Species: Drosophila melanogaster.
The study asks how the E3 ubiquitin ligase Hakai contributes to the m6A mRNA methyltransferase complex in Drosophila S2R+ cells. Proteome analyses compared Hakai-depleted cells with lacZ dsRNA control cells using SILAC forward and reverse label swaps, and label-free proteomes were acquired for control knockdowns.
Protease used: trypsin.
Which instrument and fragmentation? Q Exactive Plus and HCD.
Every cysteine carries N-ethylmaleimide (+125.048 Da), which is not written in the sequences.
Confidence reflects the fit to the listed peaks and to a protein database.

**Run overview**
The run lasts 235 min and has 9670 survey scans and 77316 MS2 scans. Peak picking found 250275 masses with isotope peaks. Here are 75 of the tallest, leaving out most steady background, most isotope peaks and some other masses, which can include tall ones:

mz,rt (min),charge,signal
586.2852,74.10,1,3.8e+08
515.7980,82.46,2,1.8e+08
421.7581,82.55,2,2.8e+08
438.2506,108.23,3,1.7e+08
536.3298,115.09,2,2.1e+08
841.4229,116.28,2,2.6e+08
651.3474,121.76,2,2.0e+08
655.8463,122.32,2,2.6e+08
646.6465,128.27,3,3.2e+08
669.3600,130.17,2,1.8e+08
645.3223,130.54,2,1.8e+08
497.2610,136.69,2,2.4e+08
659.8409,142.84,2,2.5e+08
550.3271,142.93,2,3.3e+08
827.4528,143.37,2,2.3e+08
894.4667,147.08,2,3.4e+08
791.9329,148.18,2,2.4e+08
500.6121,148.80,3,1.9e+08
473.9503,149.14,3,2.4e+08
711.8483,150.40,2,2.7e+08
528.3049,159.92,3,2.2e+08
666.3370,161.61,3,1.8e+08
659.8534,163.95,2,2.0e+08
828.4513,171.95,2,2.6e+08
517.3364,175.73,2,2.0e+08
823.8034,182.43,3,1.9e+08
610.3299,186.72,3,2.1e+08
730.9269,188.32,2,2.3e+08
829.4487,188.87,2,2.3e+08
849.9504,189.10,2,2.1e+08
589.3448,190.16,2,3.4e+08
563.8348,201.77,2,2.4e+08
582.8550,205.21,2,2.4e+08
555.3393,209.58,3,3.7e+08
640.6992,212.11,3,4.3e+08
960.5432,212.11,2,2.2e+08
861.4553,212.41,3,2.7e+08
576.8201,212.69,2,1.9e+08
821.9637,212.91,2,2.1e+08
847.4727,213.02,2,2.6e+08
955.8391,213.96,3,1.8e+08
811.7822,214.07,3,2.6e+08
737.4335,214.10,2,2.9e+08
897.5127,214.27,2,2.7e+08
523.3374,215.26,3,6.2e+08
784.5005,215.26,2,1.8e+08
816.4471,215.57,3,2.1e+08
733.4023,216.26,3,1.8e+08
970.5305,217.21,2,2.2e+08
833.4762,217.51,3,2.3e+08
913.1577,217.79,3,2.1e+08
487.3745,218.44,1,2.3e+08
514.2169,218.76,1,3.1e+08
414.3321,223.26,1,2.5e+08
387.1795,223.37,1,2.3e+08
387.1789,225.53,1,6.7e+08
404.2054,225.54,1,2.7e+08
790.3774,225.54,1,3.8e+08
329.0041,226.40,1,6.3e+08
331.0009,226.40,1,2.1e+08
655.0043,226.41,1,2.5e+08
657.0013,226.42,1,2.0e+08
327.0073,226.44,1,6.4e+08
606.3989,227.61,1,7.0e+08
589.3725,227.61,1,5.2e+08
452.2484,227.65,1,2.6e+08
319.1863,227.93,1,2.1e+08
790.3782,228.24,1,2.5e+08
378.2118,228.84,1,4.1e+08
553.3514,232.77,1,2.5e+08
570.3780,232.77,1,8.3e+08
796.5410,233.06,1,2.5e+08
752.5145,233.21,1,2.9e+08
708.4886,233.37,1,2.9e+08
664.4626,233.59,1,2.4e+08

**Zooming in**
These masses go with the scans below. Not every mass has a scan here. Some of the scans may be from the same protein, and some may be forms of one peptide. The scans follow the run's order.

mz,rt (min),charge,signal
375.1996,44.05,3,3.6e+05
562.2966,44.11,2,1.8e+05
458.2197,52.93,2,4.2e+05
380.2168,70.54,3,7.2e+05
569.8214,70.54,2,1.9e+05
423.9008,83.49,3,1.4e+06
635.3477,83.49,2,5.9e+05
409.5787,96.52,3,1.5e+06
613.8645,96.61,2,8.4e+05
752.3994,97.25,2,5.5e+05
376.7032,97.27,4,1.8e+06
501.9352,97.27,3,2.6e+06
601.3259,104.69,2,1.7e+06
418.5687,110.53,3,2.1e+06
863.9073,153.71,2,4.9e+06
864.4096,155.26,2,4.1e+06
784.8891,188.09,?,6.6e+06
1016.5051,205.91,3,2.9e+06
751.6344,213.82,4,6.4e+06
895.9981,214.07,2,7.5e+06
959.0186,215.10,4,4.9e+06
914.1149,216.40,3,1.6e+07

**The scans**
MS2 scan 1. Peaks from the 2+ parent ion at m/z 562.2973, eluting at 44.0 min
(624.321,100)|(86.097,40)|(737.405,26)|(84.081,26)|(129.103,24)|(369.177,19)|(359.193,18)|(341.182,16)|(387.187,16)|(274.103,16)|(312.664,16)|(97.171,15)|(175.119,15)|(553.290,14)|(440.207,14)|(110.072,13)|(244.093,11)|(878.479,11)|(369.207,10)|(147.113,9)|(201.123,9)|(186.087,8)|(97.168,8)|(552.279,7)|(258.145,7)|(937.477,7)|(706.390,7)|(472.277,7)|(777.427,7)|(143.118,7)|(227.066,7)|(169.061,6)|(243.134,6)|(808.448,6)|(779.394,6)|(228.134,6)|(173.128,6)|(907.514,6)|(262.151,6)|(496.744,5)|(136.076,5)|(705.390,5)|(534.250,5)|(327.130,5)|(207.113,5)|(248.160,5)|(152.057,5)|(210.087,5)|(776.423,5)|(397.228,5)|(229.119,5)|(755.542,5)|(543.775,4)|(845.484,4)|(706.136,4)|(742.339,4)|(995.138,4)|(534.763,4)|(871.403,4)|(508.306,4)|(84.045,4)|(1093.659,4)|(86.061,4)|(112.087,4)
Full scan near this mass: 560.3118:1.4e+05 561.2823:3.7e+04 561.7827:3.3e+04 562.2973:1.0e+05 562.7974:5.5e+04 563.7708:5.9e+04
Sequence: ESGILPHQSR [85%]; or something else [15%]
Labelled peaks: y1+ (175.119); y2+ (262.151); y5+ (624.321); y5++ (312.664); y6+ (737.405); y6++ (369.207); y8+ (907.514); b3+ (274.103); b4+ (387.187); b4-H2O+ (369.177); a4+ (359.193); prec-H2O++ (553.290); int SGI (258.145); E-H2O immonium (84.045); L/I immonium (86.097); H immonium (110.072); R-NH3 immonium (112.087)

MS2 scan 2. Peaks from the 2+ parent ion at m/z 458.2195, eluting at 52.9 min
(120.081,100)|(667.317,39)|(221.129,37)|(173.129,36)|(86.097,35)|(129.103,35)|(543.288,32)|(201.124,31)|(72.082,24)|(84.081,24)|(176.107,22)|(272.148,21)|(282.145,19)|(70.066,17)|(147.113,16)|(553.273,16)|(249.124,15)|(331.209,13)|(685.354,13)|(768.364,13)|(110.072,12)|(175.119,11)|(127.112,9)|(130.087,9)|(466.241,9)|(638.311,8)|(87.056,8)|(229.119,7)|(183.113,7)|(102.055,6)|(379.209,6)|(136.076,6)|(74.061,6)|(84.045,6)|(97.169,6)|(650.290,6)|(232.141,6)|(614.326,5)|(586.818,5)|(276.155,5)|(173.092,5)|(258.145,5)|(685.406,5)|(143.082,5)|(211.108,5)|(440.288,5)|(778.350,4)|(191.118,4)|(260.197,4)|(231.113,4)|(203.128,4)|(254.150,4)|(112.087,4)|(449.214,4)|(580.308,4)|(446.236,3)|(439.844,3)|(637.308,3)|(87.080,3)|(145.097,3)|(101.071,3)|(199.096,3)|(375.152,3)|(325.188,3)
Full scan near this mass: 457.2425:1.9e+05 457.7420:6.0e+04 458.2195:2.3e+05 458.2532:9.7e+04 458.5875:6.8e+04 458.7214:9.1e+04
Sequence: FTNSSFGR [99%]
Labelled peaks: y1+ (175.119); y2+ (232.141); y3+ (379.209); y4+ (466.241); y5+ (553.273); y6+ (667.317); y7+ (768.364); b2+ (249.124); y6-NH3+ (650.290); b2-H2O+ (231.113); a2+ (221.129); prec-H2O++ (449.214); T immonium (74.061); N immonium (87.056); R-NH3 immonium (112.087); F immonium (120.081)
Apparently also in the isolation window: EVAAPDVGR, 2+, precursor 457.24. Ions: b2+ (229.119); y3+ (331.209); y4+ (446.236); y5+ (543.288); y6+ (614.326)

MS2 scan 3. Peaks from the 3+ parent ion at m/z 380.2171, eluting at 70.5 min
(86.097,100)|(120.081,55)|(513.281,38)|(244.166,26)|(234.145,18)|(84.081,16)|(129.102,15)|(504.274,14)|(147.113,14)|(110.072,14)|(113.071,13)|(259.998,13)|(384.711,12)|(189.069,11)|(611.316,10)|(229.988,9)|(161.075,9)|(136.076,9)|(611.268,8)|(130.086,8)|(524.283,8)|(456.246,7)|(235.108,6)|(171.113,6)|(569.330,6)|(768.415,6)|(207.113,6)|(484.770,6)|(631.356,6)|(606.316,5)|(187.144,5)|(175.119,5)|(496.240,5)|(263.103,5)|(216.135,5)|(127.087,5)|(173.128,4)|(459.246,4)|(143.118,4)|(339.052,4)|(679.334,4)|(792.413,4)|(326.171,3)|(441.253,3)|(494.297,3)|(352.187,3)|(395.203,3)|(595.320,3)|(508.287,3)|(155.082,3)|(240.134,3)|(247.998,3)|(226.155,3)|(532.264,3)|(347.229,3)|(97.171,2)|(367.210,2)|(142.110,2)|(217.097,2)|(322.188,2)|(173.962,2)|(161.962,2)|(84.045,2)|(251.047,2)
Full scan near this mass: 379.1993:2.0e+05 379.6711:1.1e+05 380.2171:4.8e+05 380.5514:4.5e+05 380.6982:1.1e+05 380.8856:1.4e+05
Sequence: LGSIHHFLSK [99%]
Labelled peaks: y1+ (147.113); y2+ (234.145); y3+ (347.229); y4+ (494.297); y5+ (631.356); y6+ (768.415); y6++ (384.711); y7++ (441.253); y8++ (484.770); y9++ (513.281); b2+ (171.113); b5+ (508.287); b7+ (792.413); y1-H2O+ (129.102); y1-NH3+ (130.086); y2-H2O+ (216.135); y9-H2O++ (504.274); b3-H2O+ (240.134); a2+ (143.118); int GSIH (395.203); K-NH3 immonium (84.081); L/I immonium (86.097); H immonium (110.072); F immonium (120.081)

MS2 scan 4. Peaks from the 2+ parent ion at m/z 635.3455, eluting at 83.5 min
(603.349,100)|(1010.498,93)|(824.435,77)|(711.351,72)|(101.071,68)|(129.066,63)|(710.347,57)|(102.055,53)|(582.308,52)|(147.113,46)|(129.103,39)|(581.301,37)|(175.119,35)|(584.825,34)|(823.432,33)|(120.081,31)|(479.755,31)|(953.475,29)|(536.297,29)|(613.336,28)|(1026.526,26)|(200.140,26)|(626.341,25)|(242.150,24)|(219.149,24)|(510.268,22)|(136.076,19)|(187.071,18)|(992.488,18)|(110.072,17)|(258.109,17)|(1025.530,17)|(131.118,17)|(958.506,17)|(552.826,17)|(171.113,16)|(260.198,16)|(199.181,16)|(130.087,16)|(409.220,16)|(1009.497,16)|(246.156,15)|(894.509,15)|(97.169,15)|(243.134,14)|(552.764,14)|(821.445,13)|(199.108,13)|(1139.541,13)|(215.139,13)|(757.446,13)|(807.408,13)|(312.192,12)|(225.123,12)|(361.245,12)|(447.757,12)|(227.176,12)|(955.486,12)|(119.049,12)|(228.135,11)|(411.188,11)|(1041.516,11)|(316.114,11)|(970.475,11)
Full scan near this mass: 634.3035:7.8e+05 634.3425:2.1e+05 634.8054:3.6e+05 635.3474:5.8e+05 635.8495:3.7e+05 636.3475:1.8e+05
Sequence: TPLHEM(ox)ALTIK [99%]
Labelled peaks: y1+ (147.113); y2+ (260.198); y3+ (361.245); y7+ (821.445); y8+ (958.506); y8++ (479.755); y9++ (536.297); y10++ (584.825); b2+ (199.108); b3+ (312.192); b9+ (1010.498); y1-H2O+ (129.103); y1-NH3+ (130.087); y7-CH4SO+ (757.446); y8-CH4SO+ (894.509); y8-CH4SO++ (447.757); y10-CH4SO++ (552.826); b9-H2O+ (992.488); a2+ (171.113); prec-CH4SO++ (603.349); prec-H2O++ (626.341); E immonium (102.055); H immonium (110.072)
Apparently also in the isolation window: GAEGELEATYAR, 2+, precursor 633.80. Ions: b2+ (129.066); y1+ (175.119); y2+ (246.156); b3+ (258.109); y3+ (409.220); y4+ (510.268); y5+ (581.301); y6+ (710.347); y7+ (823.432); y9+ (1009.497)

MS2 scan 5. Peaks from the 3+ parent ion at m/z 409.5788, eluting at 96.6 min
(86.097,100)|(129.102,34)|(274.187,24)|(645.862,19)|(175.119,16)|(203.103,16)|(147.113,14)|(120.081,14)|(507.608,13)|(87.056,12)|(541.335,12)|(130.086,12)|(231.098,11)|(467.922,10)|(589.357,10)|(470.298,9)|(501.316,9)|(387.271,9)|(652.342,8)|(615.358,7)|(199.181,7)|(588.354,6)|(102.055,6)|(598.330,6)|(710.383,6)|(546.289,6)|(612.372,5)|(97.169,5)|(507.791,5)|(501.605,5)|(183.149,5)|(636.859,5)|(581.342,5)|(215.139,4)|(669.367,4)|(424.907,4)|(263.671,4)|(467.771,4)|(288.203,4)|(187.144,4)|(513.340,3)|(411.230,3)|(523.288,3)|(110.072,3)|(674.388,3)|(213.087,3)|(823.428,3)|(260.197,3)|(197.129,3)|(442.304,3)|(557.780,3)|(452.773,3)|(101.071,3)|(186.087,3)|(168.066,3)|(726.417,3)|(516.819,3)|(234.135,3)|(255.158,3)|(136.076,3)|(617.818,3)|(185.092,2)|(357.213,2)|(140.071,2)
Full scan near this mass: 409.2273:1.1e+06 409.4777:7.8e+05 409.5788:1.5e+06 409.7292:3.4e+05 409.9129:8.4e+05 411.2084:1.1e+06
Sequence: KIDLAANNIVR [99%]
Labelled peaks: y1+ (175.119); y2+ (274.187); y3+ (387.271); y4+ (501.316); y5+ (615.358); b3+ (357.213); b4+ (470.298); b5+ (541.335); b6+ (612.372); b7+ (726.417); y5-NH3+ (598.330); y6-NH3+ (669.367); b8-NH3+ (823.428); a4+ (442.304); a5+ (513.340); int AN (186.087); L/I immonium (86.097); N immonium (87.056)

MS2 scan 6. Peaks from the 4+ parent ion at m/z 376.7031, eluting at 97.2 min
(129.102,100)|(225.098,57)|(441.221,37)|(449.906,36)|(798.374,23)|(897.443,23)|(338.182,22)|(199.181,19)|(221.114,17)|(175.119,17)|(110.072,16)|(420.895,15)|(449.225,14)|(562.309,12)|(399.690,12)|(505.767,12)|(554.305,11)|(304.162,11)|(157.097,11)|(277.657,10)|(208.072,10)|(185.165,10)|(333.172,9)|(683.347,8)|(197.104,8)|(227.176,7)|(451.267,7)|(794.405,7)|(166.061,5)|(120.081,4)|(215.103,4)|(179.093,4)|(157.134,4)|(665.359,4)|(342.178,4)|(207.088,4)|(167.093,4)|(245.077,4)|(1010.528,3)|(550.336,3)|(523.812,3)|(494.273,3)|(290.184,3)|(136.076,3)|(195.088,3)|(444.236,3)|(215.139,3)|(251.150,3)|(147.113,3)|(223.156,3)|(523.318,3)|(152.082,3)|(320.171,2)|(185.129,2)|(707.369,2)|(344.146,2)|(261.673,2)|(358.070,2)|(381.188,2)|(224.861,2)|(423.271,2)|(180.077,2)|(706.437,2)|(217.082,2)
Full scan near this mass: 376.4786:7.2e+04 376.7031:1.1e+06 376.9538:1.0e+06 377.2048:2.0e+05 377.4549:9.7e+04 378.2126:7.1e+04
Sequence: GVSHIIVDEIHER [99%]
Labelled peaks: y1+ (175.119); y2+ (304.162); y3+ (441.221); y3++ (221.114); y4+ (554.305); y4++ (277.657); y5+ (683.347); y5++ (342.178); y6+ (798.374); y6++ (399.690); y7+ (897.443); y7++ (449.225); y8+ (1010.528); y8++ (505.767); y9++ (562.309); y10+++ (420.895); y11+++ (449.906); b2+ (157.097); b4+ (381.188); b5+ (494.273); y5-H2O++ (333.172); a2+ (129.102); int SH-CO (197.104); int II-CO (199.181); int SH-H2O (207.088); int VD (215.103); int DE-CO (217.082); int HI-CO (223.156); int SH (225.098); int II (227.176); int DE (245.077); int HI (251.150); int SHI-H2O (320.171); int SHI (338.182); int VDE (344.146); int SHII (451.267); H immonium (110.072)

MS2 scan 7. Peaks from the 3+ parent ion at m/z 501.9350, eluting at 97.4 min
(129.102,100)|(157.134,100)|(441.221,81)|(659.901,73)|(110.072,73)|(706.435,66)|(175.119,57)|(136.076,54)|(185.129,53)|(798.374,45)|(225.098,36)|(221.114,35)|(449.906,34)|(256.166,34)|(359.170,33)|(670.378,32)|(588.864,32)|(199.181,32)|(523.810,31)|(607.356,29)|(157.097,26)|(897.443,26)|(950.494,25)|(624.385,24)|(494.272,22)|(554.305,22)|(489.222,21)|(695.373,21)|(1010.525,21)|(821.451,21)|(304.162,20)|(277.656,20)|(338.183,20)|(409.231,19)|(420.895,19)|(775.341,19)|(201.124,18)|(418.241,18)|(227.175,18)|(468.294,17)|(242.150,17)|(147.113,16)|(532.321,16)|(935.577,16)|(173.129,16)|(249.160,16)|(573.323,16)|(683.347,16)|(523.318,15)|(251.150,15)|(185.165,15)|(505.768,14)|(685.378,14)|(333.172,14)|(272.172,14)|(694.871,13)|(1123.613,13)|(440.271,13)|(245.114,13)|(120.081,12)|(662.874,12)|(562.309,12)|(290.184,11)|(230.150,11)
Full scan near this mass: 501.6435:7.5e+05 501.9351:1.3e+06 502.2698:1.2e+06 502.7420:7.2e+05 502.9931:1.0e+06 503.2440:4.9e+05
Same neutral mass as scan 6, at another charge and at about the same time. Shared peaks include scan 6's y5+, y6+, y7+, y8+, y8++, y9++, y10+++ and y11+++.
Sequence: GVSHIIVDEIHER [99%]
Labelled peaks: y1+ (175.119); y2+ (304.162); y3+ (441.221); y3++ (221.114); y4+ (554.305); y4++ (277.656); y5+ (683.347); y6+ (798.374); y7+ (897.443); y8+ (1010.525); y8++ (505.768); y9+ (1123.613); y9++ (562.309); y10+++ (420.895); y11+++ (449.906); b2+ (157.097); b5+ (494.272); b6+ (607.356); b8+ (821.451); b9+ (950.494); y5-H2O++ (333.172); a2+ (129.102); int II-CO (199.181); int SH (225.098); int II (227.175); int HI (251.150); int SHI (338.183); H immonium (110.072)

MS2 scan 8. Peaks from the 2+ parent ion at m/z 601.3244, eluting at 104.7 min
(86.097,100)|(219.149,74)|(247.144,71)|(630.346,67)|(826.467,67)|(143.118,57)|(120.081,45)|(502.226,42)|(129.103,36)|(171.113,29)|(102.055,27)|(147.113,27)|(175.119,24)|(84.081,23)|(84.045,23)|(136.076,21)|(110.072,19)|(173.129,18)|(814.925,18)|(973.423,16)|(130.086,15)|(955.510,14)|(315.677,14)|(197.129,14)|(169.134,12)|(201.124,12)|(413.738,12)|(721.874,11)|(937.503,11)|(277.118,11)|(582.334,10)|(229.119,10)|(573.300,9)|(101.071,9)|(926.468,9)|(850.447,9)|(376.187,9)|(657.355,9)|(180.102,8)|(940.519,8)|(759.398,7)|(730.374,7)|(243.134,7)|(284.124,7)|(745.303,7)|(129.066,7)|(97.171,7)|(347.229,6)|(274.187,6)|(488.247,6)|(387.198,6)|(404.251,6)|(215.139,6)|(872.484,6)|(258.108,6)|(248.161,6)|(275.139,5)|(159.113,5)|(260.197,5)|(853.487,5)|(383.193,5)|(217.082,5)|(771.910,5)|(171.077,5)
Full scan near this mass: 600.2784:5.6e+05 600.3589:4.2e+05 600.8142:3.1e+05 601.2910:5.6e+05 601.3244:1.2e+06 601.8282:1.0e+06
Sequence: VFEPVPEGVTK [99%]
Labelled peaks: y1+ (147.113); y2+ (248.161); y3+ (347.229); y4+ (404.251); y6+ (630.346); y6++ (315.677); y8+ (826.467); y8++ (413.738); y9+ (955.510); b2+ (247.144); b3+ (376.187); y1-H2O+ (129.103); y1-NH3+ (130.086); y9-H2O+ (937.503); a2+ (219.149); int PEG (284.124); int VPEG (383.193); E-H2O immonium (84.045); K-NH3 immonium (84.081); E immonium (102.055); F immonium (120.081)

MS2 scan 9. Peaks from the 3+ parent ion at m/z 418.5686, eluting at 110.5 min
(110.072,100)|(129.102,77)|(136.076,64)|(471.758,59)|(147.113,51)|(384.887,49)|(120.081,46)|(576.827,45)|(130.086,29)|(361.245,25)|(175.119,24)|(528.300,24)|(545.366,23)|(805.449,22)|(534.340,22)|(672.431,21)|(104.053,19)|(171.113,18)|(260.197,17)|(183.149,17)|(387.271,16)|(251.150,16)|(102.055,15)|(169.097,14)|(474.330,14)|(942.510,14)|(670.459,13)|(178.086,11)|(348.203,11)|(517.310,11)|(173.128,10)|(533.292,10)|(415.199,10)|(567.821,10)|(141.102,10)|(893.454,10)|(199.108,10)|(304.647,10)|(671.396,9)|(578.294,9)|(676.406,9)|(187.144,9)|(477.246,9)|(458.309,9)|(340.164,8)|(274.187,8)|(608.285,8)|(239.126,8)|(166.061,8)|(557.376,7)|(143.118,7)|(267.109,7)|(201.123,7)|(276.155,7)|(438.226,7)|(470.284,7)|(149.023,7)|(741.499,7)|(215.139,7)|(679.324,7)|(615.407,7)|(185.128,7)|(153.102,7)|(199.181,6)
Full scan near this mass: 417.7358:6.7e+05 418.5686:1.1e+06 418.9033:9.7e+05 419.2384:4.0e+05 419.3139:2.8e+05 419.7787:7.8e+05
Against scan 4, this peptide measures about 15.99 Da lighter. The peaks in common include that scan's b2+, y1+, y2+ and y3+. Moved by the same mass, divided by the ion's charge: that scan's y7+ to 805.449, y8+ to 942.510, y8++ to 471.758, y9++ to 528.300, y10++ to 576.827.
Sequence: TPLHEMALTIK [99%]
Labelled peaks: y1+ (147.113); y2+ (260.197); y3+ (361.245); y4+ (474.330); y5+ (545.366); y6+ (676.406); y7+ (805.449); y8+ (942.510); y8++ (471.758); y9++ (528.300); y10++ (576.827); y10+++ (384.887); b2+ (199.108); b5+ (578.294); b8+ (893.454); y1-H2O+ (129.102); y1-NH3+ (130.086); y10-H2O++ (567.821); b8-H2O++ (438.226); a2+ (171.113); int AL (185.128); int LT-CO (187.144); int LT (215.139); int LH (251.150); int HE (267.109); int PLH (348.203); int PLHE (477.246); int PLHEM (608.285); int PLHEMA (679.324); E immonium (102.055); M immonium (104.053); H immonium (110.072)

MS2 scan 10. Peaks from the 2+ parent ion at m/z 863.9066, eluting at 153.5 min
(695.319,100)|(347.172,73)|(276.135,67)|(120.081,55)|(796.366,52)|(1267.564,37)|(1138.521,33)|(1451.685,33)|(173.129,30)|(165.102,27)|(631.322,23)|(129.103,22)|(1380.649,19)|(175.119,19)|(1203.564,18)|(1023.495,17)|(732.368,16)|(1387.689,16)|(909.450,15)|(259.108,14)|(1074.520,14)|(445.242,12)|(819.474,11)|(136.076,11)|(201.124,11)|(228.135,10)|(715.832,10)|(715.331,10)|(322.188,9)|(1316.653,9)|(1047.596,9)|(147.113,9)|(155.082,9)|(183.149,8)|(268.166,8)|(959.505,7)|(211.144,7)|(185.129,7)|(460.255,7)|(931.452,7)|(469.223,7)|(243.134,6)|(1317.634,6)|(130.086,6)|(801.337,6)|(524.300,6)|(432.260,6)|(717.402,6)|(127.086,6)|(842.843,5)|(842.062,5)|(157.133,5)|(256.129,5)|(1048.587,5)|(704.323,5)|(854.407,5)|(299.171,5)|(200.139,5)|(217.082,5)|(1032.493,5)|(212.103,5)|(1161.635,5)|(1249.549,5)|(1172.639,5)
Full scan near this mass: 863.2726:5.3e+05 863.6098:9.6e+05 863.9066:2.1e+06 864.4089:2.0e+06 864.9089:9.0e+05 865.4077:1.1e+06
Sequence: FQALEDNLTPEM(ox)FR [99%]
Labelled peaks: y1+ (175.119); y2+ (322.188); y3+ (469.223); y5+ (695.319); y6+ (796.366); y7+ (909.450); y8+ (1023.495); y9+ (1138.521); y10+ (1267.564); y11+ (1380.649); y12+ (1451.685); b2+ (276.135); b3+ (347.172); b4+ (460.255); b6+ (704.323); b8+ (931.452); b9+ (1032.493); y5-CH4SO+ (631.322); y6-CH4SO+ (732.368); y9-CH4SO+ (1074.520); y10-CH4SO+ (1203.564); y10-H2O+ (1249.549); y11-CH4SO+ (1316.653); y12-CH4SO+ (1387.689); b2-NH3+ (259.108); b7-NH3+ (801.337); a4+ (432.260); int AL-CO (157.133); int AL (185.129); int NL-CO (200.139); int NL (228.135); int LE (243.134); F immonium (120.081)

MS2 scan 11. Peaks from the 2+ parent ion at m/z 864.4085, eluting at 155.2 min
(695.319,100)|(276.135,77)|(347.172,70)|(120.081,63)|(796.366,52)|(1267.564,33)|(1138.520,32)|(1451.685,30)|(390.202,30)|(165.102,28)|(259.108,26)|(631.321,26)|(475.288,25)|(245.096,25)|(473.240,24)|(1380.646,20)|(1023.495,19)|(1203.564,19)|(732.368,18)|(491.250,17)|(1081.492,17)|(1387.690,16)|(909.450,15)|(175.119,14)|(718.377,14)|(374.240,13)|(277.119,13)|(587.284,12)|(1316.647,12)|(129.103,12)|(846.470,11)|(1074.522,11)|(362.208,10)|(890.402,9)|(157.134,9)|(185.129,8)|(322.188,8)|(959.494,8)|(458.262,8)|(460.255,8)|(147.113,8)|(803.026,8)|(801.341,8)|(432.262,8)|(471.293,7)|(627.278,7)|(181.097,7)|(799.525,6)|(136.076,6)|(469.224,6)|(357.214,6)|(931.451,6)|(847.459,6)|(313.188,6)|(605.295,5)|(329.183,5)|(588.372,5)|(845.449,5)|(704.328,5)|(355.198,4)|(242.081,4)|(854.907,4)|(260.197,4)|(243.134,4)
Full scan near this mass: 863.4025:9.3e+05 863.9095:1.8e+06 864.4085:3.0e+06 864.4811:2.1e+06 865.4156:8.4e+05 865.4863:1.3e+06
Sequence: FQALEDNLTPEM(ox)FR selected as M+1 [99%]
Labelled peaks: y1+ (175.119); y2+ (322.188); y3+ (469.224); y5+ (695.319); y6+ (796.366); y7+ (909.450); y8+ (1023.495); y9+ (1138.520); y10+ (1267.564); y11+ (1380.646); y12+ (1451.685); b2+ (276.135); b3+ (347.172); b4+ (460.255); b6+ (704.328); b8+ (931.451); y5-CH4SO+ (631.321); y6-CH4SO+ (732.368); y7-CH4SO+ (845.449); y8-CH4SO+ (959.494); y9-CH4SO+ (1074.522); y10-CH4SO+ (1203.564); y11-CH4SO+ (1316.647); y12-CH4SO+ (1387.690); b2-NH3+ (259.108); b7-NH3+ (801.341); a4+ (432.262); prec-H2O++ (854.907); int AL-CO (157.134); int AL (185.129); int LE (243.134); int QAL (313.188); int NLT (329.183); F immonium (120.081)

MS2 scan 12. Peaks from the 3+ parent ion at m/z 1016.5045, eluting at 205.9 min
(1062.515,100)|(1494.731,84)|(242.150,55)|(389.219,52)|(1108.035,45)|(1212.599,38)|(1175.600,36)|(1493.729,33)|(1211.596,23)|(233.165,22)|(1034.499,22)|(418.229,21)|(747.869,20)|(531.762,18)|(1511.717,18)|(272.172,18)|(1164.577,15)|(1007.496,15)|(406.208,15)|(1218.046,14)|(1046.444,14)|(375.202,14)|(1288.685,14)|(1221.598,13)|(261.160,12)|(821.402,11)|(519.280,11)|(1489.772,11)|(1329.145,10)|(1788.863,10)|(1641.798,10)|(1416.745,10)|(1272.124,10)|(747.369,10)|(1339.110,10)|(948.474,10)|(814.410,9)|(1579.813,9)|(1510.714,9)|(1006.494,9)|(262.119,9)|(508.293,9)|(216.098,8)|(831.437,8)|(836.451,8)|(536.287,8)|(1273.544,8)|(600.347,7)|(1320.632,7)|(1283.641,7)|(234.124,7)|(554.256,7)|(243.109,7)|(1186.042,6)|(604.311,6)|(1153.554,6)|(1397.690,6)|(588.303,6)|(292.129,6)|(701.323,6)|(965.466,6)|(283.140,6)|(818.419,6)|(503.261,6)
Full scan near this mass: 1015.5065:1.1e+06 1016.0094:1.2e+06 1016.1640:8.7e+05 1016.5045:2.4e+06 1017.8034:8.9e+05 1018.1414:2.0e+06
Sequence: FLQNTNIFGDTSQYQILPCHSQIPR selected as M+2 [99%]
Labelled peaks: y2+ (272.172); y5+ (600.347); y7+ (965.466); y8+ (1062.515); y8++ (531.762); y9+ (1175.600); y9++ (588.303); y10+ (1288.685); y11+ (1416.745); y12+ (1579.813); y15++ (948.474); y17++ (1034.499); y18++ (1108.035); y19++ (1164.577); y20++ (1221.598); y21++ (1272.124); y22++ (1329.145); b2+ (261.160); b3+ (389.219); b4+ (503.261); b5+ (604.311); b7+ (831.437); y20-H2O++ (1212.599); b6-NH3+ (701.323); b7-NH3+ (814.410); b12-H2O+ (1320.632); a2+ (233.165); int NT (216.098); int LQ (242.150); int QN (243.109); int QY (292.129); int NIF (375.202)

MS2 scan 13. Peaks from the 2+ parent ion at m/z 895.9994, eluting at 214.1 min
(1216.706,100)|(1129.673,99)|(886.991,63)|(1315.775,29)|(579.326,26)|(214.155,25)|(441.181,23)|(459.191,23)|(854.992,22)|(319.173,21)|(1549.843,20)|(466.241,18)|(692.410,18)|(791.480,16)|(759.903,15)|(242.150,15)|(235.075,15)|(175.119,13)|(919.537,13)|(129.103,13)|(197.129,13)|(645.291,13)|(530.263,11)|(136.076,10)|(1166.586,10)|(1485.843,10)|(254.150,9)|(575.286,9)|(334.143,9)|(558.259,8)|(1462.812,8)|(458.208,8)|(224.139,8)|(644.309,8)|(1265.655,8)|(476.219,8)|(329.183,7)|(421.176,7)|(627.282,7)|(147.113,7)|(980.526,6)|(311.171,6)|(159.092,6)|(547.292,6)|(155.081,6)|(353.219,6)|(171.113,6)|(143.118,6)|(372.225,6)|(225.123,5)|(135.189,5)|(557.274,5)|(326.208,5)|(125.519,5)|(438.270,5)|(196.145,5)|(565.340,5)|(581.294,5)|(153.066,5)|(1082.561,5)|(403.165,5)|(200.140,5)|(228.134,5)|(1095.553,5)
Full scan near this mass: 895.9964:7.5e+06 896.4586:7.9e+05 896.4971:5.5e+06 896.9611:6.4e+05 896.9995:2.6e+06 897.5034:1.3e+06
Sequence: QLSM(ox)VSPLQVILFGSR [99%]
Labelled peaks: y1+ (175.119); y3+ (319.173); y4+ (466.241); y5+ (579.326); y6+ (692.410); y7+ (791.480); y8+ (919.537); y10+ (1129.673); y10++ (565.340); y11+ (1216.706); y12+ (1315.775); y13+ (1462.812); y14+ (1549.843); b2+ (242.150); b3+ (329.183); b4+ (476.219); b5+ (575.286); y14-CH4SO+ (1485.843); b2-H2O+ (224.139); b2-NH3+ (225.123); b3-H2O+ (311.171); b4-H2O+ (458.208); b4-NH3+ (459.191); b5-H2O+ (557.274); b5-NH3+ (558.259); b6-H2O+ (644.309); b6-NH3+ (645.291); b10-NH3+ (1082.561); a2+ (214.155); a5+ (547.292); prec-H2O++ (886.991); int QV-CO (200.140); int QV (228.134); int SM(ox) (235.075); int SM(ox)V (334.143); int SM(ox)VS (421.176); int PLQV (438.270)

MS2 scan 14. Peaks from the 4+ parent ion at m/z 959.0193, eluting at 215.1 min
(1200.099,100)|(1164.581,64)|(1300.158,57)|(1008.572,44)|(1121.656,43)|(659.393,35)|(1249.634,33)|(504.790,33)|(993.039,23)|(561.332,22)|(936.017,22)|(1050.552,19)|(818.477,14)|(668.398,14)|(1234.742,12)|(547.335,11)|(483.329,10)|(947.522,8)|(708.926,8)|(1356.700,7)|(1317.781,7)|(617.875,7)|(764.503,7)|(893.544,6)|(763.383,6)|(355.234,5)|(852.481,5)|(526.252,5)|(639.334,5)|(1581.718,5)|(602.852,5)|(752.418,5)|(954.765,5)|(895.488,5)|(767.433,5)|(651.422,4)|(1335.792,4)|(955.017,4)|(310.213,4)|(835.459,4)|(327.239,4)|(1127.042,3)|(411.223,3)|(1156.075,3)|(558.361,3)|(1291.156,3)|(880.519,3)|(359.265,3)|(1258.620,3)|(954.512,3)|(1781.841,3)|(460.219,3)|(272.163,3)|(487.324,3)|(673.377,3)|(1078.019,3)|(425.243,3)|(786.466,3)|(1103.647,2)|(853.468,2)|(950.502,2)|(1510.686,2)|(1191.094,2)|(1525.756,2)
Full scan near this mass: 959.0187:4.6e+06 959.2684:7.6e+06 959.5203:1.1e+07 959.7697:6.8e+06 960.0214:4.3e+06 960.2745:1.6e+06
Sequence: IGALKPALEDLITVACDNPSDILRLEEPYAQLVK [99%]
Labelled peaks: y3+ (359.265); y4+ (487.324); y5+ (558.361); y7+ (818.477); y8+ (947.522); y11++ (673.377); y13++ (786.466); y16++ (936.017); y17++ (993.039); y18++ (1050.552); y19++ (1164.581); y20++ (1200.099); y21++ (1249.634); y22++ (1300.158); y23++ (1356.700); b4+ (355.234); b5+ (483.329); b7+ (651.422); b8+ (764.503); b9+ (893.544); b10+ (1008.572); b10++ (504.790); b11+ (1121.656); b11++ (561.332); b12+ (1234.742); b12++ (617.875); b13+ (1335.792); b13++ (668.398); y14-NH3++ (835.459); y19-NH3++ (1156.075); y20-H2O++ (1191.094); y22-H2O++ (1291.156); b11-H2O+ (1103.647); b13-H2O+ (1317.781); b13-H2O++ (659.393); b14-H2O++ (708.926); a4+ (327.239); prec-H2O++++ (954.512); prec-NH3++++ (954.765); int TVA (272.163); int PALE (411.223); int PYAQ (460.219); int PALED (526.252); int PALEDL (639.334); prec-NH3++++ isotope (955.017)

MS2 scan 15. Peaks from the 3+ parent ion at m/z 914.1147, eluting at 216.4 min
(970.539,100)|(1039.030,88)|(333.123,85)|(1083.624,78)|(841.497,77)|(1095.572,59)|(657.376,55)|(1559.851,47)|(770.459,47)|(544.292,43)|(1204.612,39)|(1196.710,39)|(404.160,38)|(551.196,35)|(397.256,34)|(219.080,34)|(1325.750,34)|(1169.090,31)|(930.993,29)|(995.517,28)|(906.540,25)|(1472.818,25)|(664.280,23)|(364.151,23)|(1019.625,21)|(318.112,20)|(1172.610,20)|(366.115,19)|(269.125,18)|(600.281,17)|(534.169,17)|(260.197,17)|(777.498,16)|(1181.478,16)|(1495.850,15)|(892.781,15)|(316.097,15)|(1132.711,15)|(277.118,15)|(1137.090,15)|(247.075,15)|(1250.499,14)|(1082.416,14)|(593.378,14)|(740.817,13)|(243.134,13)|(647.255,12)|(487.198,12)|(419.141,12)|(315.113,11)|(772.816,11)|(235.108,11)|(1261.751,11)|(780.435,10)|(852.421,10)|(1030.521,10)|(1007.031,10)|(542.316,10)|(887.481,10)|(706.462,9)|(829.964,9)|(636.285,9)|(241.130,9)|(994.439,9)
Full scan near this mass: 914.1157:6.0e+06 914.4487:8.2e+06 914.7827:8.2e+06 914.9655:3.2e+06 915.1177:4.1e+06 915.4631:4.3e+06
Sequence: NAMAM(diox)LSESDVSFELLEALLM(ox)HIK [55%]; or NAM(diox)AMLSESDVSFELLEALLM(ox)HIK [35%]
Same sequence; the site is what is uncertain.
Labelled peaks, assuming the first: y2+ (260.197); y3+ (397.256); y4+ (544.292); y5+ (657.376); y6+ (770.459); y7+ (841.497); y8+ (970.539); y9+ (1083.624); y9++ (542.316); y10+ (1196.710); y11+ (1325.750); y12+ (1472.818); y13+ (1559.851); y13++ (780.435); y14++ (829.964); y15++ (887.481); y16++ (930.993); y17++ (995.517); y18++ (1039.030); y19++ (1095.572); y22+++ (852.421); b5+ (551.196); b6+ (664.280); b10+ (1082.416); b11+ (1181.478); y5-CH4SO+ (593.378); y6-CH4SO+ (706.462); y7-CH4SO+ (777.498); y8-CH4SO+ (906.540); y9-CH4SO+ (1019.625); y10-CH4SO+ (1132.711); y11-CH4SO+ (1261.751); y13-CH4SO+ (1495.850); y18-CH4SO++ (1007.031); y18-NH3++ (1030.521); b5-NH3+ (534.169); b6-NH3+ (647.255); b12-H2O+ (1250.499); a6+ (636.285); prec-CH4SO+++ (892.781); int SF (235.108); int EL (243.134); int FE (277.118); int SFE (364.151); int MAM(diox) (366.115); int SESD (419.141)

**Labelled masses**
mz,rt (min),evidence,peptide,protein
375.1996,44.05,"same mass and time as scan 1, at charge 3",ESGILPHQSR,mle
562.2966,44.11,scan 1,ESGILPHQSR,mle
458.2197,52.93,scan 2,FTNSSFGR,mle
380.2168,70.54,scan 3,LGSIHHFLSK,mle
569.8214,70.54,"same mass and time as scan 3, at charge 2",LGSIHHFLSK,mle
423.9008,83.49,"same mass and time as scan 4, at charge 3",TPLHEM(ox)ALTIK,mle
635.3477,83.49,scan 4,TPLHEM(ox)ALTIK,mle
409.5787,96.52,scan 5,KIDLAANNIVR,mle
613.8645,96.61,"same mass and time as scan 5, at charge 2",KIDLAANNIVR,mle
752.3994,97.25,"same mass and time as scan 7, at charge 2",GVSHIIVDEIHER,mle
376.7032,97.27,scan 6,GVSHIIVDEIHER,mle
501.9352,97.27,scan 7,GVSHIIVDEIHER,mle
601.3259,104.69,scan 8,VFEPVPEGVTK,mle
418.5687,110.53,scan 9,TPLHEMALTIK,mle
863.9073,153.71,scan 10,FQALEDNLTPEM(ox)FR,mle
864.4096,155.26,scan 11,FQALEDNLTPEM(ox)FR selected as M+1,mle
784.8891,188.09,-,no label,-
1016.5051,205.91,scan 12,FLQNTNIFGDTSQYQILPCHSQIPR selected as M+2,mle
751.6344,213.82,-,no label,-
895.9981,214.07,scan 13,QLSM(ox)VSPLQVILFGSR,mle
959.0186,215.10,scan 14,IGALKPALEDLITVACDNPSDILRLEEPYAQLVK,mle
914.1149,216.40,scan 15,NAMAM(diox)LSESDVSFELLEALLM(ox)HIK (site uncertain),mle

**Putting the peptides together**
- Scans 1, 2, 3, 4, 5, 6, 7, 8, 9, 10, 11, 12, 13, 14 and 15: 12 peptides of Dosage compensation regulator mle (mle, P24785). These scans cover residues 500-512, 625-648, 672-696, 702-712, 786-810, 814-823, 1065-1091, 1108-1141, 1159-1168 and 1187-1194 of its 1293 residues.